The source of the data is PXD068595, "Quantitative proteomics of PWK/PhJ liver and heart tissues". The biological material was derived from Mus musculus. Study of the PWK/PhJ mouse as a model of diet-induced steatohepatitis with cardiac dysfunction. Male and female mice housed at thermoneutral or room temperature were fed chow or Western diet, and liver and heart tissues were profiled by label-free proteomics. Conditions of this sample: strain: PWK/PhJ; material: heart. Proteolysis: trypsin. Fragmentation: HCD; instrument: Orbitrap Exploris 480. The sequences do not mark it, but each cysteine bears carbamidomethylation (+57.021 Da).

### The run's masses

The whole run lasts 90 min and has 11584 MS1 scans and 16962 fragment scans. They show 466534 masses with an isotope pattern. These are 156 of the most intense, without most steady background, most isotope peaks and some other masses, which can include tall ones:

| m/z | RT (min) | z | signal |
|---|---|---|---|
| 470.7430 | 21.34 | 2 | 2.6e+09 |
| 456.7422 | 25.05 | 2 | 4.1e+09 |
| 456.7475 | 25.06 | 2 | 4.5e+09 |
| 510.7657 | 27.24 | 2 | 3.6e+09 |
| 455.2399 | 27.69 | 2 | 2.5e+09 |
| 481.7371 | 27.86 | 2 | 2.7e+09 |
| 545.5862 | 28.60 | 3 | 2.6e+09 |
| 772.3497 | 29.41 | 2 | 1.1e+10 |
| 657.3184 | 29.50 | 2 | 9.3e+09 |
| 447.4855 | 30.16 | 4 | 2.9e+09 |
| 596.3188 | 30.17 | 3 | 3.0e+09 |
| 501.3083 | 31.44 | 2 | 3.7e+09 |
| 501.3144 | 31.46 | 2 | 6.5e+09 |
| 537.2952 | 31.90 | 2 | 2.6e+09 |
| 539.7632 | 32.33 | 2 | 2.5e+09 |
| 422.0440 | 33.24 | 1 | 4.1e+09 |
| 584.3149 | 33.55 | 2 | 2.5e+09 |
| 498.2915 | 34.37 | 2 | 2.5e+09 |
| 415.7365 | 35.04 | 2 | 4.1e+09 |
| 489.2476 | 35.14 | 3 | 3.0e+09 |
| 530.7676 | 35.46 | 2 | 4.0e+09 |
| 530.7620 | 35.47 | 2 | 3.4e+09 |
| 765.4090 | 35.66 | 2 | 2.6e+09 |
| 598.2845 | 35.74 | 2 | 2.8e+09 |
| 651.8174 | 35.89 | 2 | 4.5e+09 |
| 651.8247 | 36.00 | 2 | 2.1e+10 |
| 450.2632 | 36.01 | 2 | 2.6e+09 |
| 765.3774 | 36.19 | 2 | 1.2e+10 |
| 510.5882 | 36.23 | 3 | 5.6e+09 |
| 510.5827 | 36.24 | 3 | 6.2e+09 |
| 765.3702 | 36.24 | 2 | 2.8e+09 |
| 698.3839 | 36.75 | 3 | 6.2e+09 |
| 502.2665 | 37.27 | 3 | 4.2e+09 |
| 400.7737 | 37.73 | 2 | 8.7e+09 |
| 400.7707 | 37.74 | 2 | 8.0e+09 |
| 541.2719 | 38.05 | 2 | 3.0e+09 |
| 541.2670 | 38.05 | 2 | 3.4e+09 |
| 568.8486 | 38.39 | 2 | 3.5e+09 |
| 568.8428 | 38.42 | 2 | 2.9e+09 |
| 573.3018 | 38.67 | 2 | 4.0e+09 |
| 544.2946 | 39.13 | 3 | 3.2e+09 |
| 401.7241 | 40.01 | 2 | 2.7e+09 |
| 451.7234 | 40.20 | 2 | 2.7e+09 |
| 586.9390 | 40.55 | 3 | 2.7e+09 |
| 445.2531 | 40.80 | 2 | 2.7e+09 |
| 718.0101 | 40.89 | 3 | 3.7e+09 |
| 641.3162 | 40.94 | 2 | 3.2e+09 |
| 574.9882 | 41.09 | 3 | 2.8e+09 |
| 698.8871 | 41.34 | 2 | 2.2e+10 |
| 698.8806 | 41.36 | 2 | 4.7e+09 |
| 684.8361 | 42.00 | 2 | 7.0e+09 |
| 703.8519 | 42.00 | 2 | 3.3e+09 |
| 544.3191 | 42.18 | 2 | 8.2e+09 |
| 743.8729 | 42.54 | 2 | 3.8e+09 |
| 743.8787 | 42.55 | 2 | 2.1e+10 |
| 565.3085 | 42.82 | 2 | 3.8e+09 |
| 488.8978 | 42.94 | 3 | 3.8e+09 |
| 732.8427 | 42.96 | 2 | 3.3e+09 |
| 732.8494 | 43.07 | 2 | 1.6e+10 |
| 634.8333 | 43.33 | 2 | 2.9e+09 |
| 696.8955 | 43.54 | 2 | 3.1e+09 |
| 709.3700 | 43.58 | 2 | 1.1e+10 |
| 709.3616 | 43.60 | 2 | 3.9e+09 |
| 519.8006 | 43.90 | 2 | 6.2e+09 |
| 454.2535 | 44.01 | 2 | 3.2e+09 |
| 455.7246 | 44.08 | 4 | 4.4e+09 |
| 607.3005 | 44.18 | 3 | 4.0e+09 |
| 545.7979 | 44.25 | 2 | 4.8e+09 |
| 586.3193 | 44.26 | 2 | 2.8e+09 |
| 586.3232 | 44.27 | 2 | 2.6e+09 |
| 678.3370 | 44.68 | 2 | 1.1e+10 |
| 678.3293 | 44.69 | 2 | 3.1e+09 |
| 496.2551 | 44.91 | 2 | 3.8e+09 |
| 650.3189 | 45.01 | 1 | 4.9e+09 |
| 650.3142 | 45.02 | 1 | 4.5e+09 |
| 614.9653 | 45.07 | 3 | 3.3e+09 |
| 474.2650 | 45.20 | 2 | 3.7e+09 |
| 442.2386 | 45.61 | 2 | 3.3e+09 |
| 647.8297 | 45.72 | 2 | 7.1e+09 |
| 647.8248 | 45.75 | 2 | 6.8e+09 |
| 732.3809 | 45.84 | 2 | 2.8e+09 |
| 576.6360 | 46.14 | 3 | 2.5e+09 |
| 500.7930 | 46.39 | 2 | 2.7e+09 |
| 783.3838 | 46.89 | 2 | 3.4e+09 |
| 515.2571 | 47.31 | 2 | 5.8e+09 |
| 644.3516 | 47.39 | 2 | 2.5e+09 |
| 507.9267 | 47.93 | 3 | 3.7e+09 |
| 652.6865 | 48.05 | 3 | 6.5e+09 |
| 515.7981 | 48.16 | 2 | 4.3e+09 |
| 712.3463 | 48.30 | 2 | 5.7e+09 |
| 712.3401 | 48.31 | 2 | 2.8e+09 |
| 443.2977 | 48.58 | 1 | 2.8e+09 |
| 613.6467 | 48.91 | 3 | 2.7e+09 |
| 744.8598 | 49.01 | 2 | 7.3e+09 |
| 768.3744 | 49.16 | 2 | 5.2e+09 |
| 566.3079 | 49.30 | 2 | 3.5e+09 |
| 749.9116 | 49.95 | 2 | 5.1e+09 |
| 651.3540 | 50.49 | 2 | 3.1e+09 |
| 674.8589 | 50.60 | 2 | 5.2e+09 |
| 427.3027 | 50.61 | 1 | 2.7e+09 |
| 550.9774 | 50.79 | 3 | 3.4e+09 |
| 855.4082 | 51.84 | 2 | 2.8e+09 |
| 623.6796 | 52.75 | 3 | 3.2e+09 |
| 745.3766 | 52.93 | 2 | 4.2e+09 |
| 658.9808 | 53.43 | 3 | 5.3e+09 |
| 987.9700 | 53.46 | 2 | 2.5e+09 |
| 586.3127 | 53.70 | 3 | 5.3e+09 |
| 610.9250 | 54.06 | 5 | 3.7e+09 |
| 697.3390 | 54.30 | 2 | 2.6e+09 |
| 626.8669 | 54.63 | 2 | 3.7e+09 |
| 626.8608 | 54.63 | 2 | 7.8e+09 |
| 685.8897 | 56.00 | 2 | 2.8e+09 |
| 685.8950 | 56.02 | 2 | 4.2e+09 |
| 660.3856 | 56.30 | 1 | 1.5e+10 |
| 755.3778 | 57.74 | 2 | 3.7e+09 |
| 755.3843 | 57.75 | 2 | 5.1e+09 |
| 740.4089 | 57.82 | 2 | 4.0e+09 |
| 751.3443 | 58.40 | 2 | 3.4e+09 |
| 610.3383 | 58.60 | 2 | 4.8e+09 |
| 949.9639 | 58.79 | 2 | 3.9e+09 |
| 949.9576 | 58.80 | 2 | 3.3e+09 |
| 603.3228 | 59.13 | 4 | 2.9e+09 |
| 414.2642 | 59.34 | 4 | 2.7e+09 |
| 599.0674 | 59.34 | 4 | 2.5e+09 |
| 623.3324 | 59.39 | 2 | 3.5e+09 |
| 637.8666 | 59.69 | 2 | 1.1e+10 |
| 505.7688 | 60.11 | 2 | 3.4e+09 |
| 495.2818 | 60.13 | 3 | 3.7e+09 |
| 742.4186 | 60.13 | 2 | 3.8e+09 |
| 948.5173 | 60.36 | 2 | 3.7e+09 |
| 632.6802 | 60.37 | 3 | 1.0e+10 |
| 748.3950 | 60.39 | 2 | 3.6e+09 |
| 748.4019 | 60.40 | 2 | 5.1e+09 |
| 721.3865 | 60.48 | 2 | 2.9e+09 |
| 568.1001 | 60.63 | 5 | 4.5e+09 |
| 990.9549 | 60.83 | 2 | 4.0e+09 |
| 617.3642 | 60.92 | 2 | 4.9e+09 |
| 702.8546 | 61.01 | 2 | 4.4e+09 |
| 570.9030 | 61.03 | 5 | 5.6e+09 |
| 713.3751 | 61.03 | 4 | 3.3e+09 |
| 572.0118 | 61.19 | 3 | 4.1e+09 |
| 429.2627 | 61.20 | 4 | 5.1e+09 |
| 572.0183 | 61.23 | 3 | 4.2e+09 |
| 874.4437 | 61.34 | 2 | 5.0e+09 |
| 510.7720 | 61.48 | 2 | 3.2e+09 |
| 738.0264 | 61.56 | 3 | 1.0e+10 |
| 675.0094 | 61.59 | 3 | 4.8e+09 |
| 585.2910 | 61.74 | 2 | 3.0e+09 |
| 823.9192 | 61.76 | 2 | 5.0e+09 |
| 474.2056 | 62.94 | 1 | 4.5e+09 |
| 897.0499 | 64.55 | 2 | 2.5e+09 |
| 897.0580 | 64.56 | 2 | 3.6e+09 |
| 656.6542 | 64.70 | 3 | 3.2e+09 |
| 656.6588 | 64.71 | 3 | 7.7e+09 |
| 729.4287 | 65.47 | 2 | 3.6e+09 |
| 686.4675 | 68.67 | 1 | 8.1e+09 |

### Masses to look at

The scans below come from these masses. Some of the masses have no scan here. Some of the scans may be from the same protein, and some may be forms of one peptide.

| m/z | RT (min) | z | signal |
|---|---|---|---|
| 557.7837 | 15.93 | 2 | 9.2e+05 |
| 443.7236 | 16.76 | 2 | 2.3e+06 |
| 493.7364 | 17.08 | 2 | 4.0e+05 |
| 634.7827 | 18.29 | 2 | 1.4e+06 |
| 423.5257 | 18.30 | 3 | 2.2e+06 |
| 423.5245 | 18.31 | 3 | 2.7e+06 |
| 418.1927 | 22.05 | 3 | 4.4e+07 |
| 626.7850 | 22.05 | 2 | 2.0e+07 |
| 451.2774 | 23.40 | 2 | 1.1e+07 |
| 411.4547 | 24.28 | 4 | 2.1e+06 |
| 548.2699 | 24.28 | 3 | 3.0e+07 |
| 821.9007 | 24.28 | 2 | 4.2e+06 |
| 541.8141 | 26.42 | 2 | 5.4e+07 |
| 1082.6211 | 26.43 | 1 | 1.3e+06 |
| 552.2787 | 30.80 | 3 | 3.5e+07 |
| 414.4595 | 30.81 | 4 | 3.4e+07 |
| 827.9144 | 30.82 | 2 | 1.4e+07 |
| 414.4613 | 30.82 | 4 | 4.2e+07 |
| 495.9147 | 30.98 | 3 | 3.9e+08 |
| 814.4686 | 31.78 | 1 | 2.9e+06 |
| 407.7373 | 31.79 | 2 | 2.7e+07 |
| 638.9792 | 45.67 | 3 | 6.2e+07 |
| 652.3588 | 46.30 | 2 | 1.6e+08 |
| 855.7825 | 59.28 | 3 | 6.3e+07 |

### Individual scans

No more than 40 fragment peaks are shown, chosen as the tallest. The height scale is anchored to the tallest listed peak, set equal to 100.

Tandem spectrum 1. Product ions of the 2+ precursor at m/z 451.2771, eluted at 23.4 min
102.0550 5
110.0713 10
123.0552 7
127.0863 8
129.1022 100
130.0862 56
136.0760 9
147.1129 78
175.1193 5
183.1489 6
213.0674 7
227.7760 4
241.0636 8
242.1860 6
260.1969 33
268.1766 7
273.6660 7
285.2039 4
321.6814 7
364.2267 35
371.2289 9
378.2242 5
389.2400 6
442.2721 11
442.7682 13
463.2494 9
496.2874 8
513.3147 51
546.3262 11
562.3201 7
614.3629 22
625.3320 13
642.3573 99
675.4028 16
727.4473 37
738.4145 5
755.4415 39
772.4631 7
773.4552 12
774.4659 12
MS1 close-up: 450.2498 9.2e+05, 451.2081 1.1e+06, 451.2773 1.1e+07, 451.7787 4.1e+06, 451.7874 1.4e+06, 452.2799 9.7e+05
Ion assignments: imm(E) (102.0550); y1-H2O (129.1022); y1-NH3 (130.0862); y1 (147.1129); y2-H2O (242.1860); y2 (260.1969); b2-NH3 (268.1766); b2 (285.2039); b5(2+) (321.6814); y3-H2O (371.2289); b6(2+) (378.2242); y3 (389.2400); precursor-H2O(2+) (442.2721); precursor-NH3(2+) (442.7682); b4-NH3 (496.2874); b4 (513.3147); a5 (614.3629); b5-NH3 (625.3320); b5 (642.3573); a6 (727.4473); b6-NH3 (738.4145); b6 (755.4415); y6 (773.4552)
Match: KRLDELK (confidence 0.99)
From: ATP synthase F(0) complex subunit e, mitochondrial (Atp5me, Q06185)

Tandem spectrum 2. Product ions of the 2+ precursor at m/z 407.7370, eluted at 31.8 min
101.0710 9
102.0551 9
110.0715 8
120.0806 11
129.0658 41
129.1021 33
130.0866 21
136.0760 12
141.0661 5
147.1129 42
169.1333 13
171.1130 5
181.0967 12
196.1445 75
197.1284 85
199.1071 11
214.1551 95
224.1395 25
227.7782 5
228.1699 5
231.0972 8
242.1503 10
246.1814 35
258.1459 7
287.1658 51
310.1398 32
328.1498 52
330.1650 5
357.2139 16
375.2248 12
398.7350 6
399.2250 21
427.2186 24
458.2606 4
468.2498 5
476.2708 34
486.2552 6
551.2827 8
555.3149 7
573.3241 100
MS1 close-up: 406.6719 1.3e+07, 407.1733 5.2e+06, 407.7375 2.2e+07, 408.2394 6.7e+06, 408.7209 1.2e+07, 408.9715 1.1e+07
Ion assignments: a1 (101.0710); imm(E) (102.0551); y1-H2O (129.1021); y1-NH3 (130.0866); y1 (147.1129); int PT-CO (171.1130); int PT-H2O (181.0967); int PT (199.1071); a2 (214.1551); b2-H2O (224.1395); y2-H2O (228.1699); int TE (231.0972); b2 (242.1503); y2 (246.1814); y5(2+) (287.1658); int PTE-H2O (310.1398); int PTE (328.1498); int TEV (330.1650); y3-H2O (357.2139); y3 (375.2248); precursor-H2O(2+) (398.7350); precursor-NH3(2+) (399.2250); int PTEV (427.2186); y4-H2O (458.2606); y4 (476.2708); b5-H2O (551.2827); y5-H2O (555.3149); y5 (573.3241)
Match: QIPTEVK (confidence 0.99)
From: FUN14 domain-containing protein 2 (Fundc2, Q9D6K8)

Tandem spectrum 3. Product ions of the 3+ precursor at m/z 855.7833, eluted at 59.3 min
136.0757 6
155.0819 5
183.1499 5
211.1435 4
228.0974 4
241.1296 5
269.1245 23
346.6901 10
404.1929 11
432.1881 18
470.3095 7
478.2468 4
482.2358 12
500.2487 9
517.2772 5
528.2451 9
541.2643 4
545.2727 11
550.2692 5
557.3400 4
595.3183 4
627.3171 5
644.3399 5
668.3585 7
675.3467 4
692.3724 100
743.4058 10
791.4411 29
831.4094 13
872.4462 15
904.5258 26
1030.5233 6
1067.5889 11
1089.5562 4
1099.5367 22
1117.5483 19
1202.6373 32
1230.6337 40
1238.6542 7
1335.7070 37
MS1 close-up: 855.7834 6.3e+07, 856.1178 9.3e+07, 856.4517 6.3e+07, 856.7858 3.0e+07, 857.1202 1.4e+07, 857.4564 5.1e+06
Ion assignments: imm(Y) (136.0757); int PG (155.0819); int LP-CO (183.1499); int LP (211.1435); int PGN (269.1245); y6(2+) (346.6901); int PGNY (432.1881); b4 (470.3095); b9-H2O(2+) (478.2468); y4 (482.2358); int PGNYL (545.2727); b11-H2O(2+) (550.2692); b5 (557.3400); y5 (595.3183); int PGNYLV (644.3399); y12(2+) (668.3585); y6-NH3 (675.3467); y6 (692.3724); b7 (743.4058); y7 (791.4411); b16(2+) (831.4094); b8 (872.4462); y8 (904.5258); b10 (1030.5233); y9 (1067.5889); a11 (1089.5562); b11-H2O (1099.5367); b11 (1117.5483); a12 (1202.6373); b12 (1230.6337); y11 (1238.6542); y12 (1335.7070)
Match: RSLLSGEETGSLPGNYLVPIYSGR (confidence 0.99)
From: Myomesin-1 (Myom1, Q62234)

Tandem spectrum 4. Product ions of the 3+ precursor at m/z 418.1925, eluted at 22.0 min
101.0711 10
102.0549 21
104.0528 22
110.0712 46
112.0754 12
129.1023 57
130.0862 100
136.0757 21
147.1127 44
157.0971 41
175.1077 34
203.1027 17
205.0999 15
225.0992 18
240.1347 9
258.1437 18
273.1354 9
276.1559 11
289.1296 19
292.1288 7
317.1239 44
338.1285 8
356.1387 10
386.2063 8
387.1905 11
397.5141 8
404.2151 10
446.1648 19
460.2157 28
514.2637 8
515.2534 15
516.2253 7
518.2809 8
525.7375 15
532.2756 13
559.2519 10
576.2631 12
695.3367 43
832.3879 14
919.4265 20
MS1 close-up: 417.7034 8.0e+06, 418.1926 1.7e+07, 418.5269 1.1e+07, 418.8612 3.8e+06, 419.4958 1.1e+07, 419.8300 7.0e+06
Ion assignments: imm(Q) (101.0711); imm(E) (102.0549); imm(M) (104.0528); imm(H) (110.0712); y1-H2O (129.1023); y1-NH3 (130.0862); imm(Y) (136.0757); y1 (147.1127); a2 (175.1077); b2 (203.1027); int SH (225.0992); y2-H2O (258.1437); y2 (276.1559); int YQ (292.1288); int MSH-H2O (338.1285); int MSH (356.1387); y3-H2O (386.2063); y3-NH3 (387.1905); y3 (404.2151); y7(2+) (460.2157); y4-H2O (514.2637); y8(2+) (525.7375); y4 (532.2756); y9(2+) (576.2631); y5 (695.3367); y6 (832.3879); y7 (919.4265)
Match: TTMSHYQQEK (confidence 0.99)
From: Myomesin-1 (Myom1, Q62234)

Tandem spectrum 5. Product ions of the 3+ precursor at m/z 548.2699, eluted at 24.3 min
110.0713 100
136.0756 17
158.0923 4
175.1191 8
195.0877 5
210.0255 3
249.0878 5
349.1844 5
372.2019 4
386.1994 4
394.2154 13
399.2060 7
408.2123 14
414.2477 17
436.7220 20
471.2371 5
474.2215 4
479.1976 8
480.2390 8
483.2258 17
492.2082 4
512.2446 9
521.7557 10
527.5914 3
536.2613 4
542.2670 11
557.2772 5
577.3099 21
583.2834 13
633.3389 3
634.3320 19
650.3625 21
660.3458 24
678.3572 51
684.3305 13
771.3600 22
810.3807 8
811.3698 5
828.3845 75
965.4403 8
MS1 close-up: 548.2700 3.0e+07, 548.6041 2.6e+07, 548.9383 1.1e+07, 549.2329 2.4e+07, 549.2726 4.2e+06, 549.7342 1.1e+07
Ion assignments: imm(H) (110.0713); imm(Y) (136.0756); b3(2+) (158.0923); y1 (175.1191); int HG (195.0877); y3 (349.1844); b7-H2O(2+) (399.2060); b7(2+) (408.2123); b4 (414.2477); b8(2+) (436.7220); b9-H2O(2+) (471.2371); y9-H2O(2+) (474.2215); b9(2+) (480.2390); y9(2+) (483.2258); y4 (512.2446); b10-H2O(2+) (521.7557); precursor-H2O(3+) (542.2670); b11-H2O(2+) (557.2772); b5 (577.3099); y5 (583.2834); a6 (650.3625); b6-H2O (660.3458); b6 (678.3572); y6 (684.3305); y7 (771.3600); y8-H2O (810.3807); y8 (828.3845); y9 (965.4403)
Match: RSAVYTHGSTAYSSR (confidence 0.99)
From: Myomesin-1 (Myom1, Q62234)

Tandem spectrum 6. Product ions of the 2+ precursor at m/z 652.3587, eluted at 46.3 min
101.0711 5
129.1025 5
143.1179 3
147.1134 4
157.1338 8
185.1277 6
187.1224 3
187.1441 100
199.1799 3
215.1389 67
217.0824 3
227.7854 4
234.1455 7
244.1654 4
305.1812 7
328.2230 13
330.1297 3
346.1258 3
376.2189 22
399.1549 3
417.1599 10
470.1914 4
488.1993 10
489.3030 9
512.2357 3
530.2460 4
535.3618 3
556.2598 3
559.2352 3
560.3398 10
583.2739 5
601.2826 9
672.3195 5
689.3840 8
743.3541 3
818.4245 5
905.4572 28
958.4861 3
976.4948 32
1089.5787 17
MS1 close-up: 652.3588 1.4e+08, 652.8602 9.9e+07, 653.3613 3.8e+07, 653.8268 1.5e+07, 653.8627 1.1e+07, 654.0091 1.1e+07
Ion assignments: y1-H2O (129.1025); y1 (147.1134); int LA-CO (157.1338); int LA (185.1277); a2 (187.1441); b2 (215.1389); int SE (217.0824); y2 (234.1455); y3 (305.1812); b3 (328.2230); int EEA (330.1297); int SEE (346.1258); y4 (376.2189); int ASEE (417.1599); y5 (489.3030); y6 (560.3398); y7 (689.3840); y8 (818.4245); y9 (905.4572); y10-H2O (958.4861); y10 (976.4948); y11 (1089.5787)
Match: TLLASEEAIAASK (confidence 0.99)
From: Myomesin-1 (Myom1, Q62234)

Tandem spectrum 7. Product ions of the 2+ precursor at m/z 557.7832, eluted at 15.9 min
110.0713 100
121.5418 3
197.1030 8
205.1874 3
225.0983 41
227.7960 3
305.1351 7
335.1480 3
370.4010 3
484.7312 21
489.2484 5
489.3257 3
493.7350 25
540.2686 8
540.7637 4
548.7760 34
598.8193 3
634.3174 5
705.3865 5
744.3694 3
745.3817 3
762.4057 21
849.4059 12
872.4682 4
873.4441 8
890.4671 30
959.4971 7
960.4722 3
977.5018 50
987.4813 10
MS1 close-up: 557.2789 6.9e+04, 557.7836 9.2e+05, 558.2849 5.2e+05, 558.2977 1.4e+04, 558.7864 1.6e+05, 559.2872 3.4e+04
Ion assignments: imm(H) (110.0713); a2 (197.1030); b2 (225.0983); b3-H2O (335.1480); b9(2+) (484.7312); y9(2+) (489.2484); precursor-H2O(2+) (548.7760); y6 (705.3865); y7-NH3 (745.3817); y7 (762.4057); y8-H2O (872.4682); y8-NH3 (873.4441); y8 (890.4671); y9-H2O (959.4971); y9-NH3 (960.4722); y9 (977.5018)
Match: HSQGSEVSRK (confidence 0.99)
From: Myomesin-1 (Myom1, Q62234)

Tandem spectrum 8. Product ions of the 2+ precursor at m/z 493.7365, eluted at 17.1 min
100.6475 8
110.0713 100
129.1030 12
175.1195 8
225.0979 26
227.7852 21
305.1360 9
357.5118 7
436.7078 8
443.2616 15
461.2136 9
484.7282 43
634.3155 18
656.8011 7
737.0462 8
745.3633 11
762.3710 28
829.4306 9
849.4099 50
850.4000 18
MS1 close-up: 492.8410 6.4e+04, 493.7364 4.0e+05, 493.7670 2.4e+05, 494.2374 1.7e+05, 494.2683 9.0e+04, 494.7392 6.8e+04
Against scan 7, this peptide measures about 128.09 Da lighter. The peaks in common include that scan's b2. Moved by the same mass: scan 7's y7 to 634.3155 (y6 here), y8 to 762.3710 (y7 here), y9 to 849.4099 (y8 here).
Ion assignments: imm(H) (110.0713); y1 (175.1195); b2 (225.0979); precursor-H2O(2+) (484.7282); y6 (634.3155); y7 (762.3710); y8 (849.4099)
Match: HSQGSEVSR (confidence 0.98)
From: Myomesin-1 (Myom1, Q62234)

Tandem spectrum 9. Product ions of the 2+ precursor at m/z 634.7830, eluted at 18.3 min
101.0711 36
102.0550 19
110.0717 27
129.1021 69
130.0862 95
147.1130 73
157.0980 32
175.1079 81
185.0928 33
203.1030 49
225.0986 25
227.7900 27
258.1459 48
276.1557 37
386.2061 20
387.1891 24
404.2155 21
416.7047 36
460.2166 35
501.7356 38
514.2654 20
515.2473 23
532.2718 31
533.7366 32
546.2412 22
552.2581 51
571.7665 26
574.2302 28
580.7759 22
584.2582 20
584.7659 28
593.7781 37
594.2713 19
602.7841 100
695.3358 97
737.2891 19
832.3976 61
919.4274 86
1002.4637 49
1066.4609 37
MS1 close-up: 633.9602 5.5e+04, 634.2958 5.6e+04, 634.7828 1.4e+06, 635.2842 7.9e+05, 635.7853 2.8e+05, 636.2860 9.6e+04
Relative to scan 4, the neutral mass is about 16.00 Da heavier. Shared peaks include scan 4's y1, y2, y3, y4, y5, y6, y7 and y7(2+). Shifted by that mass, divided by the ion's charge: scan 4's y8(2+) to 533.7366, y9(2+) to 584.2582.
Ion assignments: imm(Q) (101.0711); imm(E) (102.0550); imm(H) (110.0717); y1-H2O (129.1021); y1-NH3 (130.0862); y1 (147.1130); a2 (175.1079); b2-H2O (185.0928); b2 (203.1030); int SH (225.0986); y2-H2O (258.1459); y2 (276.1557); y3-H2O (386.2061); y3-NH3 (387.1891); y3 (404.2155); y6(2+) (416.7047); y7(2+) (460.2166); y8-CH4SO(2+) (501.7356); y4-H2O (514.2654); y4-NH3 (515.2473); y4 (532.2718); y8(2+) (533.7366); y9-CH4SO(2+) (552.2581); b5 (574.2302); y9(2+) (584.2582); precursor-CH4SO(2+) (602.7841); y5 (695.3358); b6 (737.2891); y6 (832.3976); y7 (919.4274); y8-CH4SO (1002.4637); y8 (1066.4609)
Match: TTM[Oxidation]SHYQQEK (confidence 0.99)
From: Myomesin-1 (Myom1, Q62234)

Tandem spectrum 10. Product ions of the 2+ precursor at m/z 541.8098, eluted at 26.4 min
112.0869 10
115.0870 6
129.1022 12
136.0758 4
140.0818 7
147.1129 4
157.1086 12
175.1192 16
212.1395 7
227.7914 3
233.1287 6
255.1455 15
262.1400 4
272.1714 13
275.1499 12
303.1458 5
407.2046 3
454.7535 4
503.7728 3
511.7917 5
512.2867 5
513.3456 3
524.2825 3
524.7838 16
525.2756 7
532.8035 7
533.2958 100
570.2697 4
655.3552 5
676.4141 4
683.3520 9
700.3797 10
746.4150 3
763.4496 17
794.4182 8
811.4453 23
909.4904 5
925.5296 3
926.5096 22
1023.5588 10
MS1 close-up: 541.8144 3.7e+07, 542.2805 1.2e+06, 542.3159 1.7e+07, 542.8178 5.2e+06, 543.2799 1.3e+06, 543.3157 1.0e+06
Ion assignments: imm(R-NH3) (112.0869); imm(Y) (136.0758); y1-H2O (157.1086); y1 (175.1192); y2-NH3 (255.1455); y2 (272.1714); b2-NH3 (303.1458); b3 (407.2046); b7(2+) (454.7535); precursor-H2O(2+) (532.8035); precursor-NH3(2+) (533.2958); b4 (570.2697); a5 (655.3552); y5 (676.4141); b5 (683.3520); y6-NH3 (746.4150); y6 (763.4496); b6-NH3 (794.4182); b6 (811.4453); y7-NH3 (909.4904); y7 (926.5096)
Match: RYSYLKPR (confidence 0.99)
From: ATP synthase F(0) complex subunit e, mitochondrial (Atp5me, Q06185)

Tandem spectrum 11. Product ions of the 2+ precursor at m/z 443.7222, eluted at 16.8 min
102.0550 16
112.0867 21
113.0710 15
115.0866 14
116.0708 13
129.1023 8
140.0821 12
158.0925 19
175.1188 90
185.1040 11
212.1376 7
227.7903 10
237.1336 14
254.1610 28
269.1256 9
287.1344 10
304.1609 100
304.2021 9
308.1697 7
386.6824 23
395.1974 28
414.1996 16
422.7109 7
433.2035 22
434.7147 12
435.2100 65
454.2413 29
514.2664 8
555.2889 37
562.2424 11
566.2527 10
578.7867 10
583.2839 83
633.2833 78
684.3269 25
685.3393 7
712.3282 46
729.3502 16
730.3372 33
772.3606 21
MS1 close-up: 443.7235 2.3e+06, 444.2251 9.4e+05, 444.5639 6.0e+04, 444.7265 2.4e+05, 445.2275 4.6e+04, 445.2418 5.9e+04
Ion assignments: imm(E) (102.0550); imm(R-NH3) (112.0867); y1-NH3 (158.0925); y1 (175.1188); b2-NH3 (237.1336); b2 (254.1610); y2-NH3 (287.1344); y2 (304.1609); b3-NH3 (308.1697); y6-NH3(2+) (386.6824); y6(2+) (395.1974); y3 (433.2035); precursor-H2O(2+) (434.7147); precursor-NH3(2+) (435.2100); b4 (454.2413); a5 (555.2889); y4 (562.2424); b5-NH3 (566.2527); b5 (583.2839); y5 (633.2833); a6 (684.3269); b6 (712.3282); y6-NH3 (772.3606)
Match: PRAEEER (confidence 0.99)
From: ATP synthase F(0) complex subunit e, mitochondrial (Atp5me, Q06185) (or a close relative)

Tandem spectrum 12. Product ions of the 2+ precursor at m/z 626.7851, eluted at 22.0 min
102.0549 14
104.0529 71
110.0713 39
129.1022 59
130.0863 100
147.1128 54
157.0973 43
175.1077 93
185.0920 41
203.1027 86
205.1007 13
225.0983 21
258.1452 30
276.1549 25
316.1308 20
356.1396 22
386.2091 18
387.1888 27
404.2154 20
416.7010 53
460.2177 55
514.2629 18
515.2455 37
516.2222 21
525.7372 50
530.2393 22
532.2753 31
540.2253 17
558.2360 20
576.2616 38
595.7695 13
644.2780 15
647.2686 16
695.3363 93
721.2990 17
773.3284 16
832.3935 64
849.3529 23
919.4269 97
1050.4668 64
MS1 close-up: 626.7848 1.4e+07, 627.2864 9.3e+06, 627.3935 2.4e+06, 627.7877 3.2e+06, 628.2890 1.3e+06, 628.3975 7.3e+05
Same neutral mass as scan 4, at another charge and at about the same time. Recurring here: that scan's y3, y4, y5, y6, y7, y7(2+), y8(2+) and y9(2+).
Ion assignments: imm(E) (102.0549); imm(M) (104.0529); imm(H) (110.0713); y1-H2O (129.1022); y1-NH3 (130.0863); y1 (147.1128); a2 (175.1077); b2-H2O (185.0920); b2 (203.1027); int SH (225.0983); y2-H2O (258.1452); y2 (276.1549); b3-H2O (316.1308); int MSH (356.1396); y3-NH3 (387.1888); y3 (404.2154); y6(2+) (416.7010); y7(2+) (460.2177); y4-H2O (514.2629); y4-NH3 (515.2455); int SHYQ (516.2222); y8(2+) (525.7372); a5 (530.2393); y4 (532.2753); b5-H2O (540.2253); b5 (558.2360); y9(2+) (576.2616); y5 (695.3363); b6 (721.2990); y6 (832.3935); b7 (849.3529); y7 (919.4269); y8 (1050.4668)
Match: TTMSHYQQEK (confidence 0.99)
From: Myomesin-1 (Myom1, Q62234)

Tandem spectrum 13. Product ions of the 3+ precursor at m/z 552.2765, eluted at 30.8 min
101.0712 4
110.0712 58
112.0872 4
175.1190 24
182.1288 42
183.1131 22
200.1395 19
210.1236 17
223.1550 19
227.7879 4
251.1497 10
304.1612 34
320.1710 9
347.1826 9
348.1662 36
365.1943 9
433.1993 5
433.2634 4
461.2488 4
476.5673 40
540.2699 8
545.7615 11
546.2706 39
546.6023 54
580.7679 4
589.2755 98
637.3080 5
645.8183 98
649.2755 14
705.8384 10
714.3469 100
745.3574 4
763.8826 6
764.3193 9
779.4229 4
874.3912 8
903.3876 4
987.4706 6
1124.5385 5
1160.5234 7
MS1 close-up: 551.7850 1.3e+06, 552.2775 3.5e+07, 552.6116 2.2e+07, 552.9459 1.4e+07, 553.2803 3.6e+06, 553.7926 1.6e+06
Ion assignments: a1 (101.0712); imm(H) (110.0712); imm(R-NH3) (112.0872); y1 (175.1190); a2 (200.1395); b2-H2O (210.1236); int HI-CO (223.1550); int HI (251.1497); y2 (304.1612); b3-H2O (347.1826); b3-NH3 (348.1662); b3 (365.1943); y3 (433.1993); b4-NH3 (461.2488); y12(3+) (476.5673); y9(2+) (545.7615); precursor-H2O(3+) (546.2706); precursor-NH3(3+) (546.6023); y10-NH3(2+) (580.7679); y10(2+) (589.2755); y11-NH3(2+) (637.3080); y11(2+) (645.8183); y5 (649.2755); y12-NH3(2+) (705.8384); y12(2+) (714.3469); y13(2+) (763.8826); y7-NH3 (903.3876); y10-NH3 (1160.5234)
Match: QVHISGIRDSEEER (confidence 0.99)
From: Myomesin-1 (Myom1, Q62234)

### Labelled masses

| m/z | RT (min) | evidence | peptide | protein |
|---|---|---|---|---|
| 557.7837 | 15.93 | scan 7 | HSQGSEVSRK | Myom1 |
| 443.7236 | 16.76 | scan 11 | PRAEEER | Atp5me (or a close relative) |
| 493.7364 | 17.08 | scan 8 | HSQGSEVSR | Myom1 |
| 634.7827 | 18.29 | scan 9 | TTM[Oxidation]SHYQQEK | Myom1 |
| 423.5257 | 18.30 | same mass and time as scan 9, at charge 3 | TTM[Oxidation]SHYQQEK | Myom1 |
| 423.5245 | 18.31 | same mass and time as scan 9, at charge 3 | TTM[Oxidation]SHYQQEK | Myom1 |
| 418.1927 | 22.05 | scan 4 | TTMSHYQQEK | Myom1 |
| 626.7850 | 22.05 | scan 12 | TTMSHYQQEK | Myom1 |
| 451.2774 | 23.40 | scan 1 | KRLDELK | Atp5me |
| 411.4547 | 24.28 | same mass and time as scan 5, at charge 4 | RSAVYTHGSTAYSSR | Myom1 |
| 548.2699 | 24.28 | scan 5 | RSAVYTHGSTAYSSR | Myom1 |
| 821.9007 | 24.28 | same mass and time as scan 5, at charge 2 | RSAVYTHGSTAYSSR | Myom1 |
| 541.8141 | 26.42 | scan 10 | RYSYLKPR | Atp5me |
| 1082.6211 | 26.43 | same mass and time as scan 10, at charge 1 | RYSYLKPR | Atp5me |
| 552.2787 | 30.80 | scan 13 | QVHISGIRDSEEER | Myom1 |
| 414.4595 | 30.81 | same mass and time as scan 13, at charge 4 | QVHISGIRDSEEER | Myom1 |
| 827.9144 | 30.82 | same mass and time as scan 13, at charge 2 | QVHISGIRDSEEER | Myom1 |
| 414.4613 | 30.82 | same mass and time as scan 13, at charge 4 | QVHISGIRDSEEER | Myom1 |
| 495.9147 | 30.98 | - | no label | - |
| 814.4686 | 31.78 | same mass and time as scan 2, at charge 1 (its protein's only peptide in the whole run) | QIPTEVK | Fundc2 (rests on one peptide) |
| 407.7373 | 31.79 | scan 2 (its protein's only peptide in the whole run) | QIPTEVK | Fundc2 (rests on one peptide) |
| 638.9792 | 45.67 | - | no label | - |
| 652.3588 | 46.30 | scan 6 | TLLASEEAIAASK | Myom1 |
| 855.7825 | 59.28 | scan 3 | RSLLSGEETGSLPGNYLVPIYSGR | Myom1 |

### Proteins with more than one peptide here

- Scans 1, 10 and 11: 3 peptides of ATP synthase F(0) complex subunit e, mitochondrial (Atp5me, Q06185). These scans cover residues 29-41 and 49-55 of its 71 residues. 1 of the peptides could also come from a close relative.
- Scans 3, 4, 5, 6, 7, 8, 9, 12 and 13: 7 peptides of Myomesin-1 (Myom1, Q62234). These scans cover residues 24-33, 35-49, 87-96, 132-169 and 181-193 of its 1667 residues.